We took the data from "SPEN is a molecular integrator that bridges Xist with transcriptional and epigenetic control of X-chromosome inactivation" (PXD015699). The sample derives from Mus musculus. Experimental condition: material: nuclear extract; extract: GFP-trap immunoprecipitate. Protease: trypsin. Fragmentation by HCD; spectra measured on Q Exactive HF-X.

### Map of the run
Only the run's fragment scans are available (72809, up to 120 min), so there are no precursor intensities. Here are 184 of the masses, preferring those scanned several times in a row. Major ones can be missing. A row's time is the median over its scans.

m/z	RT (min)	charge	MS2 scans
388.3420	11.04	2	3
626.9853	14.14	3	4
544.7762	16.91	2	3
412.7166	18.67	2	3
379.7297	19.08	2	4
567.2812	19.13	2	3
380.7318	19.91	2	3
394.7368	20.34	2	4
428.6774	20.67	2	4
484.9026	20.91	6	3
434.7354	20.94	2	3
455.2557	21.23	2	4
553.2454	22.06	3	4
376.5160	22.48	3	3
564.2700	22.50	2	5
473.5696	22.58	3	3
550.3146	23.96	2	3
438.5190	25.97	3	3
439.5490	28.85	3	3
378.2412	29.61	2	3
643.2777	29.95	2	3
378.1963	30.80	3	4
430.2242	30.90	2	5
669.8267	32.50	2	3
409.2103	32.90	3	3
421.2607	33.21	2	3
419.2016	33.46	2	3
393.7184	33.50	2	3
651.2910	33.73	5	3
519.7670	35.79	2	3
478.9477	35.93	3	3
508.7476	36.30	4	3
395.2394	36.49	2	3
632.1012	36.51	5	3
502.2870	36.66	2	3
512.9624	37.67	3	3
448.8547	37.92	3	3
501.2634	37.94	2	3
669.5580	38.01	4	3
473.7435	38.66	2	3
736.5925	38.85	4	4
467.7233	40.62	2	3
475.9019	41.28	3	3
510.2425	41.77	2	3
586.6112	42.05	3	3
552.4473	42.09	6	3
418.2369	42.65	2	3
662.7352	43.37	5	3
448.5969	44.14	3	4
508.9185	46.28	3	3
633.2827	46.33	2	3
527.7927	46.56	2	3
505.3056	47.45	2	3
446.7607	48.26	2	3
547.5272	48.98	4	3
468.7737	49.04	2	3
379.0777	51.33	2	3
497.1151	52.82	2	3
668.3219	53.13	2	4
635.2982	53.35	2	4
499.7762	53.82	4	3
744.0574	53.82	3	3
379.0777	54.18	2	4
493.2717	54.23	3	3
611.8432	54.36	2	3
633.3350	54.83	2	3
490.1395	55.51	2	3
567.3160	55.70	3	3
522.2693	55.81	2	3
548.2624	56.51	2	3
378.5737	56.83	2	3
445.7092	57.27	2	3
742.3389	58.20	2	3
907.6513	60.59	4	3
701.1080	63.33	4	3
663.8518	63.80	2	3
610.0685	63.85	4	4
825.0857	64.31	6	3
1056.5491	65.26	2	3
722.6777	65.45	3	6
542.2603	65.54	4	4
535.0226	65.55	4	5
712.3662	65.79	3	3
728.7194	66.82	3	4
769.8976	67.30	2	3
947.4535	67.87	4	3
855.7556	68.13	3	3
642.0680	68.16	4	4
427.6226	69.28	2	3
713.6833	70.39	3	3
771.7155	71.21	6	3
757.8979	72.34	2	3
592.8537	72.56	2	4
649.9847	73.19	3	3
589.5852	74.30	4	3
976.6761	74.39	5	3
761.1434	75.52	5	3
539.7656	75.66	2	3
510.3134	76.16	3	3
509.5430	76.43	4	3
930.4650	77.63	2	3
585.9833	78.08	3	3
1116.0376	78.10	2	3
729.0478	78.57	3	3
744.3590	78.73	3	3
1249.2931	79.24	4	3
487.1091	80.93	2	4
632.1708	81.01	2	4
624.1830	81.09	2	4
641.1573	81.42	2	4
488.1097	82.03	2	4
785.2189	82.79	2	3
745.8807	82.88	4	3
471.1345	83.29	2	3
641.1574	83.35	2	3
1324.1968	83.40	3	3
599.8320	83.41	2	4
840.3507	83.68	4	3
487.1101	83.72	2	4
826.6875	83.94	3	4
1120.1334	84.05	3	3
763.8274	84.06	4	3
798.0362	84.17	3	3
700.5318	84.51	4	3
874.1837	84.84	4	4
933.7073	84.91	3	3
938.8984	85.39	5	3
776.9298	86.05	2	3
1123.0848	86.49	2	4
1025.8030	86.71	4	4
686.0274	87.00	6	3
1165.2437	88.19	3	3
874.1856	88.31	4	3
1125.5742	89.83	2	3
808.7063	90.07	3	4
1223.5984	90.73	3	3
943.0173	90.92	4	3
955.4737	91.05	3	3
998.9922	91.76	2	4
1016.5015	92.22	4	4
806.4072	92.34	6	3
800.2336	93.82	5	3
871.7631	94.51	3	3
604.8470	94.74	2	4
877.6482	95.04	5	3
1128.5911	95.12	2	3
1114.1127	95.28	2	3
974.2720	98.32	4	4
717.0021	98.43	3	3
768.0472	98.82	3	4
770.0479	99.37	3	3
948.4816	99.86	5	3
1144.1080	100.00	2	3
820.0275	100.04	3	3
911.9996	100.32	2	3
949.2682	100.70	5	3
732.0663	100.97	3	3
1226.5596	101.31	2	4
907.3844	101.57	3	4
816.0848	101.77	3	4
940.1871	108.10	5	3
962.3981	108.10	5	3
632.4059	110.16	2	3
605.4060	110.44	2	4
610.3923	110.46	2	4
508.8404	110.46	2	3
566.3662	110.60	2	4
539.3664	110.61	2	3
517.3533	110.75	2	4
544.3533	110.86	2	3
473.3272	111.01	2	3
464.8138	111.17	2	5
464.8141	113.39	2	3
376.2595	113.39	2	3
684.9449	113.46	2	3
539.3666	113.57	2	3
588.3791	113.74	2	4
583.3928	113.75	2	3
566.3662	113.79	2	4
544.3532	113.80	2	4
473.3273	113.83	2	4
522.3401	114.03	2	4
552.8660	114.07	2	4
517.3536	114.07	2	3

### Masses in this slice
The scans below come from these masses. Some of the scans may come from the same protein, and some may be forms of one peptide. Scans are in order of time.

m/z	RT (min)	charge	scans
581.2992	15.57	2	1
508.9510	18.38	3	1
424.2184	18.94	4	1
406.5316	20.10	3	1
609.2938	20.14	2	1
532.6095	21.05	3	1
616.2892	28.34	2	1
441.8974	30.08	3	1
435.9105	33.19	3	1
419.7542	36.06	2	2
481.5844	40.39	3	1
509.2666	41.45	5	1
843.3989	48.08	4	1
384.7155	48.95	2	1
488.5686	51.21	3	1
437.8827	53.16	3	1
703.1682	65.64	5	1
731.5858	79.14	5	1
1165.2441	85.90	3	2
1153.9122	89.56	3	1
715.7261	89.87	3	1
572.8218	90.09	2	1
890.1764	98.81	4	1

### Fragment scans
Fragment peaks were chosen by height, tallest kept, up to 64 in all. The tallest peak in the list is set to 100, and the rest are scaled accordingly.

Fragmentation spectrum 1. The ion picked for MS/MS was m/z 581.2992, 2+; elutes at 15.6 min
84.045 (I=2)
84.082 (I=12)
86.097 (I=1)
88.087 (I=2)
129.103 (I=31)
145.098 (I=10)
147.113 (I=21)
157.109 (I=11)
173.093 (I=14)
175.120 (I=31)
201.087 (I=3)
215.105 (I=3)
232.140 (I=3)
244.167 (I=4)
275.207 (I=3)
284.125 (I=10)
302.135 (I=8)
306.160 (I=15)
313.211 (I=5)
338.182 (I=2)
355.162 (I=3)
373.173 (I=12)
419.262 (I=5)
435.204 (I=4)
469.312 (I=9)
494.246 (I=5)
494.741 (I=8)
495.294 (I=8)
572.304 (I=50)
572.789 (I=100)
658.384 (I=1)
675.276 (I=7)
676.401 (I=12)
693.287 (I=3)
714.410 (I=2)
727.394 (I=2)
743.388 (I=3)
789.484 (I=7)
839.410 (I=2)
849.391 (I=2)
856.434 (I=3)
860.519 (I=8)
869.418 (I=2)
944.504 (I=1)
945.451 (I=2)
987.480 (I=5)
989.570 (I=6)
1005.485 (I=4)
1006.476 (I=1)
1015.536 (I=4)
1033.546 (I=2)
Peak assignments:
imm E-H2O: 84.045
y1-H2O: 157.109
y1: 175.120
y2: 306.160
b2: 313.211
y3: 435.204
b3: 469.312
b7(2+): 494.246
y7-NH3(2+): 494.741
parent-NH3(2+): 572.789
y5-H2O: 675.276
y5: 693.287
b5: 727.394
b6-NH3: 839.410
y6: 849.391
b6: 856.434
b7: 987.480
y7: 1005.485
Best candidate: RRREEEMR, 0.99
Protein: Non-POU domain-containing octamer-binding protein (Nono, Q99K48)
Probable co-eluting peptide: ATEAIKESGKK/2 at m/z 581.33, with y1 147.113, b2 173.093, y2 275.207, b3 302.135, b4 373.173, y4 419.262, y6 676.401, y7 789.484, y8 860.519, y9 989.570

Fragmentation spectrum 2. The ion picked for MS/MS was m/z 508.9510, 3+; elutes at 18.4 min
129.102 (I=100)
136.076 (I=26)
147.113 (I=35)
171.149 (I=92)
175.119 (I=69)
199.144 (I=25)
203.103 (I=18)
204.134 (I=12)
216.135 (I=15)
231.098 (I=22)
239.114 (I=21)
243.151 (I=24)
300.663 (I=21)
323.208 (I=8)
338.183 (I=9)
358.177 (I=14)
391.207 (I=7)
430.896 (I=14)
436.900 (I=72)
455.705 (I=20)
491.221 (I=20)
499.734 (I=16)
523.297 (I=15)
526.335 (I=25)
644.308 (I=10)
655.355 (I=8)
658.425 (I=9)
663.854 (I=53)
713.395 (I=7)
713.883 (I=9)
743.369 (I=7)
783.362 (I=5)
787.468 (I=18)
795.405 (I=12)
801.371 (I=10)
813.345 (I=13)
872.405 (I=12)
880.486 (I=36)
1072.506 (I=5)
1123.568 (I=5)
Peak assignments:
y1-H2O: 129.102
y1: 147.113
a2: 171.149
b2: 199.144
y2: 204.134
internal PPK: 323.208
y5: 526.335
y13(2+): 663.854
y8: 880.486
Best candidate: VVGSSSKPQEPPKGK, 0.90
Protein: DNA repair protein XRCC1 (Xrcc1, Q60596)

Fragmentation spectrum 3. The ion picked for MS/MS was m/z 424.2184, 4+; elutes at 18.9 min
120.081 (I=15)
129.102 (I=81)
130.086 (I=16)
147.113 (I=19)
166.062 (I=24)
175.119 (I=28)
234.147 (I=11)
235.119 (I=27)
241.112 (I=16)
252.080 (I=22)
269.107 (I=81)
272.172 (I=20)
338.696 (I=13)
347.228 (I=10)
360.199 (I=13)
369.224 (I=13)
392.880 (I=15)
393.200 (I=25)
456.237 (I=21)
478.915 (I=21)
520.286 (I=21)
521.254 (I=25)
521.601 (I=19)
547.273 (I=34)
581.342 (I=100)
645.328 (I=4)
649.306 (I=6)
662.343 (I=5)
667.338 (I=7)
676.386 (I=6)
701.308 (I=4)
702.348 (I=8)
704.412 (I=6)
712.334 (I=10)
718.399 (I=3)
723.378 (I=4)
Peak assignments:
imm F: 120.081
y1: 175.119
y2: 272.172
y3: 369.224
y9(3+): 392.880
y7(2+): 456.237
y8(2+): 520.286
Best candidate: NQQFHKEREQPPR, 0.99
Protein: Non-POU domain-containing octamer-binding protein (Nono, Q99K48)

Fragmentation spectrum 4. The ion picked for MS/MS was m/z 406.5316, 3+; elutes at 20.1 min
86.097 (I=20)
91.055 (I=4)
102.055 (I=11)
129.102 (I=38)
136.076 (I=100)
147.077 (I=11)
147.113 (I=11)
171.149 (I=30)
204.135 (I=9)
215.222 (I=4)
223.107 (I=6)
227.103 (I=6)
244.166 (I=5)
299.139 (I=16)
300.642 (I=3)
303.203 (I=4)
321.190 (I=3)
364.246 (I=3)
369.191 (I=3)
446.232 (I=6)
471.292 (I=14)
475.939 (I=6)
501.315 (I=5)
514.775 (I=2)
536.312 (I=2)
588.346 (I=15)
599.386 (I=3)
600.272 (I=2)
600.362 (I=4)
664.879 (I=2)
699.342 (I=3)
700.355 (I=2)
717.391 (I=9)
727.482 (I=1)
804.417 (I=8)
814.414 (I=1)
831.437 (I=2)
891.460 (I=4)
Peak assignments:
imm E: 102.055
y1-H2O: 129.102
imm Y: 136.076
y1: 147.113
y2: 244.166
a2: 299.139
y8(2+): 446.232
y4: 501.315
y5: 588.346
y6: 717.391
y7: 804.417
y8: 891.460
Best candidate: YYSSESTRPK, 0.99
Protein: Structural maintenance of chromosomes protein 6 (Smc6, Q924W5)

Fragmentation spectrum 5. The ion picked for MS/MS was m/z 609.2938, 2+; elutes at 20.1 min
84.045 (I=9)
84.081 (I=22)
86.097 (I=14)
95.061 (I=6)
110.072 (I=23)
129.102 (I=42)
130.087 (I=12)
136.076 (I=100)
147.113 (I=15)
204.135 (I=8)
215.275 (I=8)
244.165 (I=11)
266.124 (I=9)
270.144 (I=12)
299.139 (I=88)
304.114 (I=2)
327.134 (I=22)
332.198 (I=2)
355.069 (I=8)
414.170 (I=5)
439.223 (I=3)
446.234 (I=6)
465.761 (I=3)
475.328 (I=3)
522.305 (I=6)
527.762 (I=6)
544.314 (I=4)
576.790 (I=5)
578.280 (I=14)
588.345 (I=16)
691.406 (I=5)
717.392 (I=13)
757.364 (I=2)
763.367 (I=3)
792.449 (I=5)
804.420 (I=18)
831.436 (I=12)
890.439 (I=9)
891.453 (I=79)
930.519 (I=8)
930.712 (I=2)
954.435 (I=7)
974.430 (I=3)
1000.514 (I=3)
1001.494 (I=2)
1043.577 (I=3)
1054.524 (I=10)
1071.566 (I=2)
The same neutral mass as scan 4, at another charge and at about the same time. The peaks in common include that scan's y1, y2, y5, y6, y7, y8 and y8(2+).
Peak assignments:
imm E-H2O: 84.045
imm K-NH3: 84.081
y1-H2O: 129.102
y1-NH3: 130.087
imm Y: 136.076
y1: 147.113
y2: 244.165
a2: 299.139
internal SSE: 304.114
b2: 327.134
b3: 414.170
y8(2+): 446.234
y9(2+): 527.762
y5: 588.345
y6: 717.392
y7: 804.420
y8: 891.453
b8: 974.430
y9: 1054.524
Best candidate: YYSSESTRPK, 0.99
Protein: Structural maintenance of chromosomes protein 6 (Smc6, Q924W5)

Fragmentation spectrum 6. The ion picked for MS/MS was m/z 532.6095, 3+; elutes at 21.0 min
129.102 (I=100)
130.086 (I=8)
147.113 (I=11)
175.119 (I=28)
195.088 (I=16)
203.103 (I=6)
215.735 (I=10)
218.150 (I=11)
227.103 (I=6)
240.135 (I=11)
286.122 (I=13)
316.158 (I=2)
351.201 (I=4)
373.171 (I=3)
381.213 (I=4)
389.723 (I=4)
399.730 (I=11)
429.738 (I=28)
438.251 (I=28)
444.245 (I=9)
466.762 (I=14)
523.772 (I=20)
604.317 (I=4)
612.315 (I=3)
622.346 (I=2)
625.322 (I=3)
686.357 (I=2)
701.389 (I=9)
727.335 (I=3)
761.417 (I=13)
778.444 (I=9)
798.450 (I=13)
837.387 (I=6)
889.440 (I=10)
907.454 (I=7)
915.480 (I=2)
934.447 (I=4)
Peak assignments:
y1-H2O: 129.102
y1-NH3: 130.086
y1: 147.113
b2: 195.088
y6(2+): 351.201
y7(2+): 399.730
y6: 701.389
b7: 727.335
y7: 798.450
Best candidate: GHSTSEKAPLVNNNK, 0.90
Protein: Origin recognition complex subunit 2 (Orc2, Q60862)

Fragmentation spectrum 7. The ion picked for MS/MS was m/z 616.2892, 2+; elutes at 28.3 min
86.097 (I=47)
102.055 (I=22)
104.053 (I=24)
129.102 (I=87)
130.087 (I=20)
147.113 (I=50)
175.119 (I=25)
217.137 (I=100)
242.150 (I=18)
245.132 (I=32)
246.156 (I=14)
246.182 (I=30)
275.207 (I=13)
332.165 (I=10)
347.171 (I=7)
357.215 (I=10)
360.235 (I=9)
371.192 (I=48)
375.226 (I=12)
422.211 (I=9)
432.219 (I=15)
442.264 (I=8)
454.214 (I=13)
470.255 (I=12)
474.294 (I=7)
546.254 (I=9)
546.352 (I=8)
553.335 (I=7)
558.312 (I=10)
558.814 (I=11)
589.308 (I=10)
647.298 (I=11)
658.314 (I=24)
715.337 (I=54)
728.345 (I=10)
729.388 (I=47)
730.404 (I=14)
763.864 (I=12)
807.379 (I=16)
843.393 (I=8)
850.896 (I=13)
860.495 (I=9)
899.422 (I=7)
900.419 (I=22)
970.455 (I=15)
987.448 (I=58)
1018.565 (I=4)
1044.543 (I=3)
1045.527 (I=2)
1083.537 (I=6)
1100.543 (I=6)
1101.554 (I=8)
Peak assignments:
imm L/I: 86.097
imm E: 102.055
imm M: 104.053
y1: 175.119
a2: 217.137
b2: 245.132
y2: 246.156
b3: 332.165
y4: 432.219
y6: 658.314
y7: 715.337
y8: 843.393
y9: 900.419
y10: 987.448
y11: 1100.543
Best candidate: MLSGQGPEGEAR, 0.99
Protein: Chromatin assembly factor 1 subunit B (Chaf1b, Q9D0N7)

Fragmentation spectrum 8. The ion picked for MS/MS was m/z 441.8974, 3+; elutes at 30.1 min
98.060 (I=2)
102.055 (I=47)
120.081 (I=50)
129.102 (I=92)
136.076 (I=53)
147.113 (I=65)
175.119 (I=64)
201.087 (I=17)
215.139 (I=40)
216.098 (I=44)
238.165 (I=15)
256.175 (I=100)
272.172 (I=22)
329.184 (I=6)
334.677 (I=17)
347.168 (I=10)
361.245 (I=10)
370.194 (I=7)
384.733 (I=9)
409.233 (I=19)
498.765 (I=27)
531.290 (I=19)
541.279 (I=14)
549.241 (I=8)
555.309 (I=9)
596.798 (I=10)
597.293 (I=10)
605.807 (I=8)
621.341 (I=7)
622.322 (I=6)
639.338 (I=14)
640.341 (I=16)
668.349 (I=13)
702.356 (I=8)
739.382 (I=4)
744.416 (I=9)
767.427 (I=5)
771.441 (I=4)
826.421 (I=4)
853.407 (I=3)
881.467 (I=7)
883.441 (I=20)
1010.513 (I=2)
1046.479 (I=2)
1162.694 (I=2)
Peak assignments:
imm E: 102.055
y1-H2O: 129.102
imm Y: 136.076
y1: 147.113
a2: 215.139
y3: 361.245
y9(2+): 541.279
y10-H2O(2+): 596.798
y10-NH3(2+): 597.293
y10(2+): 605.807
y5: 639.338
y6: 767.427
y7: 881.467
y8: 1010.513
b9-H2O: 1046.479
Best candidate: IEAENKYDTIK, 0.99
Protein: Structural maintenance of chromosomes protein 6 (Smc6, Q924W5)

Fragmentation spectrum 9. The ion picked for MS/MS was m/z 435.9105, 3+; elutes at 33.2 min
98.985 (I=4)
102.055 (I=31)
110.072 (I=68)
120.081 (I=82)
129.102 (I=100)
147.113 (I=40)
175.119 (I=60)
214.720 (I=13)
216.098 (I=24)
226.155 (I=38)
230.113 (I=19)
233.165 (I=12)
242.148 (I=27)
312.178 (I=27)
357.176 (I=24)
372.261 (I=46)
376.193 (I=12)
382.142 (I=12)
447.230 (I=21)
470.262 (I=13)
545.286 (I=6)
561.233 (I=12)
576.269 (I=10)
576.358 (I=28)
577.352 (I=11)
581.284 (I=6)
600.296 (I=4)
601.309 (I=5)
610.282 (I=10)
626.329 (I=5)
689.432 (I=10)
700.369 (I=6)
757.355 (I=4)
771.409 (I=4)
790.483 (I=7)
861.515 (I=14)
Peak assignments:
imm F: 120.081
y1-H2O: 129.102
y1: 147.113
b2: 216.098
y3: 372.261
y6: 689.432
y7: 790.483
y8: 861.515
Best candidate: SQTQATIGFPKK, 0.99
Protein: Cell division control protein 6 homolog (Cdc6, O89033)

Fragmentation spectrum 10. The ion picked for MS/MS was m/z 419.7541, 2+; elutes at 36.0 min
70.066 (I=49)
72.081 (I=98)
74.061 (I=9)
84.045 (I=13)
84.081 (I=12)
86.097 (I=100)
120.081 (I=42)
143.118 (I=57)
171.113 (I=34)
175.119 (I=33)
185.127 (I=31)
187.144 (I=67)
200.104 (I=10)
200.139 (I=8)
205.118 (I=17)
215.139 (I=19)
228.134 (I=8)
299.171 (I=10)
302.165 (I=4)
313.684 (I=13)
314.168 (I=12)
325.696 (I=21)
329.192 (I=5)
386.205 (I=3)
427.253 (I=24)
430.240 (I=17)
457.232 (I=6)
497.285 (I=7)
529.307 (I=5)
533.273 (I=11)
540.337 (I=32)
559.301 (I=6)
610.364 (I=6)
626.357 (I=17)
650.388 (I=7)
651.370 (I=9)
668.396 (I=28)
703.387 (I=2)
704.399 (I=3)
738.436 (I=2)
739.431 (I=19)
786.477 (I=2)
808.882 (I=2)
Peak assignments:
imm E-H2O: 84.045
imm L/I: 86.097
b2: 185.127
b3: 299.171
y2: 314.168
y3: 427.253
y4: 540.337
Best candidate: AINILER[Label:13C(6)15N(4)], 0.95
Protein: Guanylate-binding protein 7 (Gbp7, Q91Z40)

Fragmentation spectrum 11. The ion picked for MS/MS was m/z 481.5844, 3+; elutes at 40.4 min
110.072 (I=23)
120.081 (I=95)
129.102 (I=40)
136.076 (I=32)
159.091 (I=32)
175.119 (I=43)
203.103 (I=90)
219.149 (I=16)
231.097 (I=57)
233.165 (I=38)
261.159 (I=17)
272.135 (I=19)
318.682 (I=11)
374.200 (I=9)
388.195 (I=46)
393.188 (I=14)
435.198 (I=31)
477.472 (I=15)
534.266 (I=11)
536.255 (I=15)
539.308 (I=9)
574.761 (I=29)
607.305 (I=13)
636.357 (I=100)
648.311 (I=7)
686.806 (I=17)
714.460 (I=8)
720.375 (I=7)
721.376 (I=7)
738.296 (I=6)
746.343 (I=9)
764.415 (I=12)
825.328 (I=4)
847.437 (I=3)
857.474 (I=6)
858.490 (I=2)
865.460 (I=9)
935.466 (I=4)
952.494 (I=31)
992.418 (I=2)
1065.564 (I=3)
Peak assignments:
imm H: 110.072
imm F: 120.081
y1: 175.119
a2: 203.103
b2: 231.097
internal FL-CO: 233.165
internal FL: 261.159
y5(2+): 318.682
y6-NH3(2+): 374.200
y4: 539.308
y5: 636.357
y6: 764.415
y7: 865.460
y8-NH3: 935.466
y8: 952.494
Best candidate: TEFLSTQPHNLR, 0.99
Protein: Origin recognition complex subunit 2 (Orc2, Q60862)

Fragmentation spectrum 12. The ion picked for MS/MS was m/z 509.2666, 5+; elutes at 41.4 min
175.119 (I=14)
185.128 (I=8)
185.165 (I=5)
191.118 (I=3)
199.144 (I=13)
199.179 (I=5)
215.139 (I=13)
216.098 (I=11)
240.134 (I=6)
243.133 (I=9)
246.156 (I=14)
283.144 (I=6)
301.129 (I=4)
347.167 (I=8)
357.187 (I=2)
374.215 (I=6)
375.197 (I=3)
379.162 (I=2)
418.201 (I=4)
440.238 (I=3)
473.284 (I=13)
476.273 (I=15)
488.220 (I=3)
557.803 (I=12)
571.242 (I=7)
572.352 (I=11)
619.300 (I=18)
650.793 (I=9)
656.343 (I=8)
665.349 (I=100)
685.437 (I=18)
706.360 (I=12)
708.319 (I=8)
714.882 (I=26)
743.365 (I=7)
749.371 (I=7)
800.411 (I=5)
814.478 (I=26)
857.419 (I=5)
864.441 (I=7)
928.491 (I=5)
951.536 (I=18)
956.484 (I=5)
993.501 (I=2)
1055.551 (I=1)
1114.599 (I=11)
Peak assignments:
y1: 175.119
b2: 185.128
y2: 246.156
y3-H2O: 357.187
y3: 375.197
y13(2+): 800.411
y14(2+): 864.441
y15(2+): 928.491
Best candidate: ALIEMEKQQQDQVDRNIKEAR, 0.90
Protein: Non-POU domain-containing octamer-binding protein (Nono, Q99K48)
Probable co-eluting peptide: VVSQYHELVVQAR/3 at m/z 509.95, with b2 199.144, y3 374.215, y4 473.284, y5 572.352, y6 685.437, y7 814.478, y8 951.536, b8 956.484, b9 1055.551, y9 1114.599

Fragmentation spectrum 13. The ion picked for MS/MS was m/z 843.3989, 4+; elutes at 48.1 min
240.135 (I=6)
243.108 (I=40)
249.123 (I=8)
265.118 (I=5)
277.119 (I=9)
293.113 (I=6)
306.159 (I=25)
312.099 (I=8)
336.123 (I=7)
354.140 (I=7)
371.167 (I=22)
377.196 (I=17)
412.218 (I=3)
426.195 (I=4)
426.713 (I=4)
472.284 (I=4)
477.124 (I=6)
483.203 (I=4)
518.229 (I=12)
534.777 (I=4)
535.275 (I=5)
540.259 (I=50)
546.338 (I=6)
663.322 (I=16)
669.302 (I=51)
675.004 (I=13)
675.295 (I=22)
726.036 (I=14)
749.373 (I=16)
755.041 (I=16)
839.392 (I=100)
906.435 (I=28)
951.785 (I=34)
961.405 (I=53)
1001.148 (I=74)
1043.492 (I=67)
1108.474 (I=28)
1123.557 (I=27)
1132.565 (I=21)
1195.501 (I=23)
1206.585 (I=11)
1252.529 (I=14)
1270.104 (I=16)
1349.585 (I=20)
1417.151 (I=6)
Peak assignments:
b2: 243.108
internal FE-CO: 249.123
internal EY-CO: 265.118
internal FE: 277.119
internal EY: 293.113
y2: 306.159
b3-NH3: 354.140
b3: 371.167
y3: 377.196
b4: 518.229
b8(2+): 534.777
b8(2+)+i: 535.275
y4: 540.259
b10(2+): 663.322
y5: 669.302
y11(2+): 675.295
b18(3+): 726.036
b19(3+): 755.041
y23(3+): 951.785
y7: 961.405
y25(3+): 1043.492
y8: 1108.474
b19-NH3(2+): 1123.557
y9: 1195.501
y10: 1252.529
b21(2+): 1270.104
y11: 1349.585
Best candidate: NQQFHKEREQPPRFAQPGSFEYEYAMR, 0.99
Protein: Non-POU domain-containing octamer-binding protein (Nono, Q99K48)

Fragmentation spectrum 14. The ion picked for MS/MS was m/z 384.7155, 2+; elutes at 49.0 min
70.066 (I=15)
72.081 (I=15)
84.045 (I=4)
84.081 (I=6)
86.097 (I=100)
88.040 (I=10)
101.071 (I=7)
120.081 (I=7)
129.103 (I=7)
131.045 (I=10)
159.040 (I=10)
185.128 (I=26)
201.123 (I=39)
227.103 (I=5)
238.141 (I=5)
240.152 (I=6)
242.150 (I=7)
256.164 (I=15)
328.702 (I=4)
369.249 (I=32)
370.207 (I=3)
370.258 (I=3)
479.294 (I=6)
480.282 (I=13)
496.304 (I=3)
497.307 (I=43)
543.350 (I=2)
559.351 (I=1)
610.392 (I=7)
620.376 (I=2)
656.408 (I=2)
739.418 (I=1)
Peak assignments:
imm P: 70.066
imm L/I: 86.097
y1: 185.128
b2: 201.123
y2: 256.164
y3: 370.207
Best candidate: SLTPNAR[Label:13C(6)15N(4)], 0.95
Protein: Origin recognition complex subunit 2 (Orc2, Q60862)

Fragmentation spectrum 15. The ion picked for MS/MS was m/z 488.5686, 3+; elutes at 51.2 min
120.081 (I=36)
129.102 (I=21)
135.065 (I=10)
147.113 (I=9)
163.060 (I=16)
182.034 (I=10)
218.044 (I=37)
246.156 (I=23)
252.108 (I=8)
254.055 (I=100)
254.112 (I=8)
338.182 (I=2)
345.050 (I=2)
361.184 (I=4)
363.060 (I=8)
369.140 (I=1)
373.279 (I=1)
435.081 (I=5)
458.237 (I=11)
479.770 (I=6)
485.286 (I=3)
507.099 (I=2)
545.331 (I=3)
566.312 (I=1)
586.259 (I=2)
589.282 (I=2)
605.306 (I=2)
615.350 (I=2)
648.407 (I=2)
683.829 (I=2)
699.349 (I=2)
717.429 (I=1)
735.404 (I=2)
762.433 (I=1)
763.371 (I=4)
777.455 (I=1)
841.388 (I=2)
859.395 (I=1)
Peak assignments:
imm F: 120.081
y2: 246.156
y3: 361.184
b3: 369.140
y4: 458.237
y5: 605.306
y7: 763.371
b8-H2O: 841.388
b8: 859.395
Best candidate: [Gln->pyro-Glu]-QQEGFKGTFPDAR, 0.99
Protein: Non-POU domain-containing octamer-binding protein (Nono, Q99K48)

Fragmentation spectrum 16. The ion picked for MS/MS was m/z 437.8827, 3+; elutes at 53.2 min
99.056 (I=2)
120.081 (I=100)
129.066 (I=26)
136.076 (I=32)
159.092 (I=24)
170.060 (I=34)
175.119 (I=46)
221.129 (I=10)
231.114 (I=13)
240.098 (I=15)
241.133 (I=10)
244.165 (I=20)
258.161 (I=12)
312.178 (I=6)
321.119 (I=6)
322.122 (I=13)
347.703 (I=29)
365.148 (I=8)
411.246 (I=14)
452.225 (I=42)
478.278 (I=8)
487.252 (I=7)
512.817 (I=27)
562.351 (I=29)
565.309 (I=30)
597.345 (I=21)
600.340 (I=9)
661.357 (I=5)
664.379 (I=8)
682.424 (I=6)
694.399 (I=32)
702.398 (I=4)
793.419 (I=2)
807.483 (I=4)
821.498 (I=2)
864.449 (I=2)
Peak assignments:
imm F: 120.081
imm Y: 136.076
y1: 175.119
y3: 452.225
y4: 565.309
y5: 664.379
y6: 793.419
y7: 864.449
Best candidate: AFNDAEVLYNR, 0.99
Protein: Structural maintenance of chromosomes protein 6 (Smc6, Q924W5)
Probable co-eluting peptide: EQFTLPSVVHR/3 at m/z 438.24, with y2 312.178, y3 411.246, y5 597.345, y6 694.399, y7 807.483

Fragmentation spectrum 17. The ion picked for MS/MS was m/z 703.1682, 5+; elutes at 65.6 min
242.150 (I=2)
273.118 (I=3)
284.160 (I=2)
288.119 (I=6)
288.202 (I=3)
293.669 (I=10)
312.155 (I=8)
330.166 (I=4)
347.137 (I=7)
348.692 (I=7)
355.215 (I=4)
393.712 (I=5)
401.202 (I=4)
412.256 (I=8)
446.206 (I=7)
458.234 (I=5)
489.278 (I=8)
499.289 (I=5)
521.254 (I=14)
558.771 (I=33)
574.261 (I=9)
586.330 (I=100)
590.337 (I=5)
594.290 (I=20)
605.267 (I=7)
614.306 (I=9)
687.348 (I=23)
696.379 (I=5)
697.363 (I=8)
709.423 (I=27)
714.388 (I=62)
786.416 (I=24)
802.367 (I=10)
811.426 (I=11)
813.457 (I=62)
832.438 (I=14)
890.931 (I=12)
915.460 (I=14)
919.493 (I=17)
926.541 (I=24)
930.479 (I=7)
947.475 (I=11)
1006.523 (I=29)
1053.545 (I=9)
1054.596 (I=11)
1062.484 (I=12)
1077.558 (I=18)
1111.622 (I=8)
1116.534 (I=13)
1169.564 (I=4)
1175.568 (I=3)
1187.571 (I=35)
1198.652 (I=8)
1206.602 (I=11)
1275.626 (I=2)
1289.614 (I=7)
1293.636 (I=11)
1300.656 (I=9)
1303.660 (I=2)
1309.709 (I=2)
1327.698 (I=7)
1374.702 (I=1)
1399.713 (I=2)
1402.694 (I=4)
Peak assignments: -
Best candidate: not identified

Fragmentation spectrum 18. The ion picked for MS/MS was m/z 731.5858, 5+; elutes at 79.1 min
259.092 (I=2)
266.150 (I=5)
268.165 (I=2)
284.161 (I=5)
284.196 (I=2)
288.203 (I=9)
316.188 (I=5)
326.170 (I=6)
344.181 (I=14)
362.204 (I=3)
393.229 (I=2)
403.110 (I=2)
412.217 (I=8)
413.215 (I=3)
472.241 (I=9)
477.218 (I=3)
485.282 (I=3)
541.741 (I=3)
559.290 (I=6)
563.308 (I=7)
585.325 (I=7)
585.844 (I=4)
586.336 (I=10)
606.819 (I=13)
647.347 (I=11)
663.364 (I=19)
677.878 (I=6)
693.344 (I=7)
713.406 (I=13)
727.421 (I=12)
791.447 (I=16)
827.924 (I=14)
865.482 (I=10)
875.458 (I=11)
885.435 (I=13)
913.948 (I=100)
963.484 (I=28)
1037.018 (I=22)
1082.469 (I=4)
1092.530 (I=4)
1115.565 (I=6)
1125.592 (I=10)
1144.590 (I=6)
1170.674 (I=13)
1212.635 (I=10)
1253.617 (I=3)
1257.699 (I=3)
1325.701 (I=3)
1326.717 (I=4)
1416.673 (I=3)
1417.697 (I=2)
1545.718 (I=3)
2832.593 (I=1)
Peak assignments:
internal VPS-H2O: 266.150
internal VPS: 284.161
a3: 316.188
b3-H2O: 326.170
b3: 344.181
y4: 362.204
internal GDDD: 403.110
internal PSVQ: 412.217
b4: 472.241
b13(3+): 485.282
internal PSVQF: 559.290
y10(2+): 563.308
b5: 585.325
b10(2+): 585.844
y11(2+): 606.819
y6: 647.347
y12(2+): 663.364
b12(2+): 677.878
b13(2+): 727.421
b14(2+): 791.447
y15(2+): 827.924
y8: 875.458
y16(2+): 885.435
y17(2+): 913.948
y18(2+): 963.484
y19(2+): 1037.018
y20-NH3(2+): 1092.530
b20(2+): 1115.565
y10: 1125.592
b10: 1170.674
y11: 1212.635
Best candidate: [Acetyl]-STLQLKETKVPSVQFVGDDDVLSHILDREGGTK, 0.99
Protein: Origin recognition complex subunit 2 (Orc2, Q60862)

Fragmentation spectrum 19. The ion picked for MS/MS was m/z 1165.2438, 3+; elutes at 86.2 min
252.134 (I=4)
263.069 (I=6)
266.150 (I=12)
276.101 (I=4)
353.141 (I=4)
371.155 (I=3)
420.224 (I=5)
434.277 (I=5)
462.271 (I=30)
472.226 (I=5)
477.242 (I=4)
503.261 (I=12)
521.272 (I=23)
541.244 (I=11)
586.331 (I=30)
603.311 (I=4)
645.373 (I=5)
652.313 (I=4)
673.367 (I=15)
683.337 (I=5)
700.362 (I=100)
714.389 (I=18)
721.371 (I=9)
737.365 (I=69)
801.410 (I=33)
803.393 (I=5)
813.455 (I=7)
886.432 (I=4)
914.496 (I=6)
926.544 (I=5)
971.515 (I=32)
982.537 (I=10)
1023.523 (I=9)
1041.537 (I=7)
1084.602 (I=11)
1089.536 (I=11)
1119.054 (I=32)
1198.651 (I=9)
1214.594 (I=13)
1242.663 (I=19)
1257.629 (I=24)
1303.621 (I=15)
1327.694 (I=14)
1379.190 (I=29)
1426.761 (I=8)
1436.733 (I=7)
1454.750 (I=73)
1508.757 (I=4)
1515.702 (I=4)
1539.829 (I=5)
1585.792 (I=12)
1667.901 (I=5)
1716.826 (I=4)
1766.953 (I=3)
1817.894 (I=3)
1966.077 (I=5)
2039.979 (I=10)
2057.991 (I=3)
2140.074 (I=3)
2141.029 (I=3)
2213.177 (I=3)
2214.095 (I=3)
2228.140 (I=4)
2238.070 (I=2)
Peak assignments:
internal PPG: 252.134
internal PPA: 266.150
b3: 276.101
internal PDGT: 371.155
internal PAPPG: 420.224
internal PPAPV: 462.271
internal PPGTPA: 521.272
b6: 541.244
y5: 603.311
b8-CH4SO: 673.367
y6-NH3: 683.337
y6: 700.362
b8: 737.365
y7: 801.410
y8: 914.496
y9: 971.515
y10: 1084.602
b12: 1089.536
y22(2+): 1119.054
y12: 1242.663
b14: 1257.629
y28(2+): 1379.190
y14-H2O: 1436.733
y14: 1454.750
b17: 1508.757
y15: 1585.792
y16: 1716.826
y17: 1817.894
b22: 2039.979
Best candidate: GAM[Oxidation]PPAPVPPGTPAPPGPATMMPDGTLGLTPPTTER, 0.99
Protein: Non-POU domain-containing octamer-binding protein (Nono, Q99K48)

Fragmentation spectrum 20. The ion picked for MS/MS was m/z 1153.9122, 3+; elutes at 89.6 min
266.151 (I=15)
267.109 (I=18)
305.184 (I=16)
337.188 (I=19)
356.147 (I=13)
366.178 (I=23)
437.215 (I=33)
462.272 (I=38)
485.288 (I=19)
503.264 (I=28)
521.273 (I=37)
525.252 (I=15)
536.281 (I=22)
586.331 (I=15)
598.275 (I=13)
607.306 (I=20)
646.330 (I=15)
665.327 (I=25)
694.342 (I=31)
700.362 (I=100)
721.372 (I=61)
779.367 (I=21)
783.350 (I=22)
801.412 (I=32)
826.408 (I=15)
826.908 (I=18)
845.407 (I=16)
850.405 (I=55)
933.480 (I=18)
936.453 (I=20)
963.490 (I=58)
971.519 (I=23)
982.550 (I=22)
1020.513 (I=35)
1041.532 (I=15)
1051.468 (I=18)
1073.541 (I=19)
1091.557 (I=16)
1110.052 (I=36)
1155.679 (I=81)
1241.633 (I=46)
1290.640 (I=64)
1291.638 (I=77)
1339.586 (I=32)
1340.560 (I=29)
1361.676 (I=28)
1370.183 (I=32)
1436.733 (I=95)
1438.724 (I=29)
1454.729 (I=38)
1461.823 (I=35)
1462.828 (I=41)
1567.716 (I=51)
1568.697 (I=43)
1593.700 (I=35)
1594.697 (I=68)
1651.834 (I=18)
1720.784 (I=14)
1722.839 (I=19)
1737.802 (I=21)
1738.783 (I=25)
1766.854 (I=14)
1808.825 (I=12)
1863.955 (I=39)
Peak assignments:
internal PPA: 266.151
internal PPAPV: 462.272
internal PPGTPA: 521.273
b6: 525.252
y6: 700.362
b8: 721.372
y7: 801.412
y9: 971.519
b12: 1073.541
y22(2+): 1110.052
b14: 1241.633
y28-NH3(2+): 1361.676
y28(2+): 1370.183
y14: 1436.733
Best candidate: GAMPPAPVPPGTPAPPGPATMMPD[Dehydrated]GTLGLTPPTTER, 0.20 or GAMPPAPVPPGTPAPPGPATMMPDGT[Dehydrated]LGLTPPTTER, 0.15 or GAMPPAPVPPGTPAPPGPAT[Dehydrated]MMPDGTLGLTPPTTER, 0.05
Same sequence; the site is what is uncertain.
Protein: Non-POU domain-containing octamer-binding protein (Nono, Q99K48), if the peptide is right

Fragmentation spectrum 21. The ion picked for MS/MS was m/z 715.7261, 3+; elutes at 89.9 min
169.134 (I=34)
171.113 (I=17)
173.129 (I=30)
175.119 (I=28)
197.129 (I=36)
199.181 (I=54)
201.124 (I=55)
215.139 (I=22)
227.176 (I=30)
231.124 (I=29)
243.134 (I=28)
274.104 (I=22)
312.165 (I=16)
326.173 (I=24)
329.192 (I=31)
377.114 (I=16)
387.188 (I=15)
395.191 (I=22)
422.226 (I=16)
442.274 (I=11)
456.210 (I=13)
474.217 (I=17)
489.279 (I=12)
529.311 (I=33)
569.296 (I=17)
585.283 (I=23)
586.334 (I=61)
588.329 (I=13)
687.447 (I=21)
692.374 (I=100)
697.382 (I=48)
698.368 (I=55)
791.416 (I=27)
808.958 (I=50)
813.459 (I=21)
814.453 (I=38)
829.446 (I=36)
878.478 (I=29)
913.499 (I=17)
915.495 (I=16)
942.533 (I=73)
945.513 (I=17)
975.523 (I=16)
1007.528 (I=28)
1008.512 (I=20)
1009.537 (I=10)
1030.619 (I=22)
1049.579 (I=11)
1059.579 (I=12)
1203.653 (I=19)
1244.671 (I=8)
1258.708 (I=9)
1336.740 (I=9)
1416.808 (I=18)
Peak assignments:
y1: 175.119
a2: 201.124
y3-NH3: 312.165
internal PVE: 326.173
y3: 329.192
y4: 442.274
y5: 529.311
b5: 569.296
y6: 692.374
b7: 829.446
y8: 878.478
b8: 942.533
y9: 1007.528
y11: 1203.653
b12-H2O: 1336.740
Best candidate: DLDKPFLLPVESVYSIPGR, 0.99
Protein: Elongation factor Tu, mitochondrial (Tufm, Q8BFR5)

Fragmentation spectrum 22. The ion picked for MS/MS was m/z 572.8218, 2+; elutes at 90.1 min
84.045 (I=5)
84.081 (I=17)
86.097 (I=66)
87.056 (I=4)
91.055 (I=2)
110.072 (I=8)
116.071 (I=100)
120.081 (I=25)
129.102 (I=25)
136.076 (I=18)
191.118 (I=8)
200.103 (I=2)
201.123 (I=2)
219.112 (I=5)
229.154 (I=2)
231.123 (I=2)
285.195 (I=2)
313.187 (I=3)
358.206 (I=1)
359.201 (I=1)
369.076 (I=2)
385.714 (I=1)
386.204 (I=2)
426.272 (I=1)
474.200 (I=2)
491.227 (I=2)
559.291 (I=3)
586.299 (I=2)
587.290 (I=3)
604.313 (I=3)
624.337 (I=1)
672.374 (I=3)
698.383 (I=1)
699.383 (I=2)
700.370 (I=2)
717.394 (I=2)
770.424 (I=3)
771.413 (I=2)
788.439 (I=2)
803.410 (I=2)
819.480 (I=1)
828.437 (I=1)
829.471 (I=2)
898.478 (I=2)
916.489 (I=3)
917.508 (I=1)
Peak assignments:
imm L/I: 86.097
imm N: 87.056
y1: 116.071
imm F: 120.081
a2: 191.118
internal AAG: 200.103
b2: 219.112
y2: 229.154
internal LAAG: 313.187
internal TGNI: 386.204
b5-NH3: 474.200
b5: 491.227
b6-H2O: 586.299
b6-NH3: 587.290
b6: 604.313
b7-H2O: 699.383
b7-NH3: 700.370
b7: 717.394
b8-H2O: 770.424
b8-NH3: 771.413
b8: 788.439
b10-H2O: 898.478
b10: 916.489
Best candidate: AFTGNILAAGLP, 0.99
Protein: Cell division control protein 6 homolog (Cdc6, O89033)

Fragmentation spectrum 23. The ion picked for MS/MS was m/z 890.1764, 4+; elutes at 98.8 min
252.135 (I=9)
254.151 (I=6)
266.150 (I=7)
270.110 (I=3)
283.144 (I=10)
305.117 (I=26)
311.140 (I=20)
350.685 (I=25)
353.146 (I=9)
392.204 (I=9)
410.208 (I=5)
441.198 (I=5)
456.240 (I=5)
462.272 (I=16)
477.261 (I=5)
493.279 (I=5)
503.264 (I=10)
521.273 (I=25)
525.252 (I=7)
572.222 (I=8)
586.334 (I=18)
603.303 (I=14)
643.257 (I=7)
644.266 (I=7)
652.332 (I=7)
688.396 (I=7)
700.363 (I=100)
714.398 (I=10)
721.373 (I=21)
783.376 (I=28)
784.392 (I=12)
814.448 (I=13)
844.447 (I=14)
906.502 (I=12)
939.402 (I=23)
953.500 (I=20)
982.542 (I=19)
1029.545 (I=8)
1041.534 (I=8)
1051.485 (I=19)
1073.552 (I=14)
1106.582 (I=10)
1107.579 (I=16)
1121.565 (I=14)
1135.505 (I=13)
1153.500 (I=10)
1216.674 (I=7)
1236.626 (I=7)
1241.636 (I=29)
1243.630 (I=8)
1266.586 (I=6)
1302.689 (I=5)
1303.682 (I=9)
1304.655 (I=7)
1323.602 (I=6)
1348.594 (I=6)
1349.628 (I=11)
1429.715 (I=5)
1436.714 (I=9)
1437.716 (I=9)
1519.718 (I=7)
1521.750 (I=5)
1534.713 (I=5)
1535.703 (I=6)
Peak assignments:
internal PPG: 252.135
internal PPA: 266.150
internal PDG: 270.110
y6(2+): 350.685
y7-H3PO4(2+): 392.204
y7(2+): 441.198
internal PPAPV: 462.272
y9-H3PO4(2+): 477.261
internal PPGTPA: 521.273
b6: 525.252
y5: 603.303
y6: 700.363
b8: 721.373
y15-H3PO4(2+): 784.392
y9-H3PO4: 953.500
y9: 1051.485
b12: 1073.552
b14: 1241.636
y14-H3PO4: 1436.714
y14-H3PO4+i: 1437.716
y14: 1534.713
Best candidate: GAMPPAPVPPGTPAPPGPATMMPDGTLGLT[Phospho]PPTTER, 0.90
Protein: Non-POU domain-containing octamer-binding protein (Nono, Q99K48)

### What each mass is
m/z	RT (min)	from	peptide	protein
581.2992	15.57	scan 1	RRREEEMR	Nono
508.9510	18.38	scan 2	VVGSSSKPQEPPKGK	Xrcc1
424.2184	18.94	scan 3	NQQFHKEREQPPR	Nono
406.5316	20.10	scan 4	YYSSESTRPK	Smc6
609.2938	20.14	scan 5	YYSSESTRPK	Smc6
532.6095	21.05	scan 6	GHSTSEKAPLVNNNK	Orc2
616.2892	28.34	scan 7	MLSGQGPEGEAR	Chaf1b
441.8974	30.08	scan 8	IEAENKYDTIK	Smc6
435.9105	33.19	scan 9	SQTQATIGFPKK	Cdc6
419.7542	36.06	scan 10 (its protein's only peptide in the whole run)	AINILER[Label:13C(6)15N(4)]	Gbp7 (rests on one peptide)
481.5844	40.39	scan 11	TEFLSTQPHNLR	Orc2
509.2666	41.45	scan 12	ALIEMEKQQQDQVDRNIKEAR	Nono
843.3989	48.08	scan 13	NQQFHKEREQPPRFAQPGSFEYEYAMR	Nono
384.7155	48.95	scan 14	SLTPNAR[Label:13C(6)15N(4)]	Orc2
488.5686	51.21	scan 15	[Gln->pyro-Glu]-QQEGFKGTFPDAR	Nono
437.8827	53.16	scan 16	AFNDAEVLYNR	Smc6
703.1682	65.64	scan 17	unassigned	-
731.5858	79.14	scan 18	[Acetyl]-STLQLKETKVPSVQFVGDDDVLSHILDREGGTK	Orc2
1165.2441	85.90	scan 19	GAM[Oxidation]PPAPVPPGTPAPPGPATMMPDGTLGLTPPTTER	Nono
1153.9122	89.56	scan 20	GAMPPAPVPPGTPAPPGPATMMPD[Dehydrated]GTLGLTPPTTER (only a guess)	Nono, if the peptide is right
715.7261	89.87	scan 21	DLDKPFLLPVESVYSIPGR	Tufm
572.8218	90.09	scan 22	AFTGNILAAGLP	Cdc6
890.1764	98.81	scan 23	GAMPPAPVPPGTPAPPGPATMMPDGTLGLT[Phospho]PPTTER	Nono

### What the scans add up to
- Scans 1, 3, 12, 13, 15, 19 and 23: 6 peptides of Non-POU domain-containing octamer-binding protein (Nono, Q99K48). These scans cover residues 246-272, 275-295, 351-358, 368-380 and 401-436 of its 473 residues. Scan 20 may belong here too.
- Scans 4, 5, 8 and 16: 3 peptides of Structural maintenance of chromosomes protein 6 (Smc6, Q924W5). These scans cover residues 365-375, 655-664 and 780-790 of its 1097 residues.
- Scans 6, 11, 14 and 18: 4 peptides of Origin recognition complex subunit 2 (Orc2, Q60862). These scans cover residues 2-34, 140-166 and 482-488 of its 576 residues.
- Scans 9 and 22: 2 peptides of Cell division control protein 6 homolog (Cdc6, O89033). These scans cover residues 6-17 and 551-562 of its 562 residues.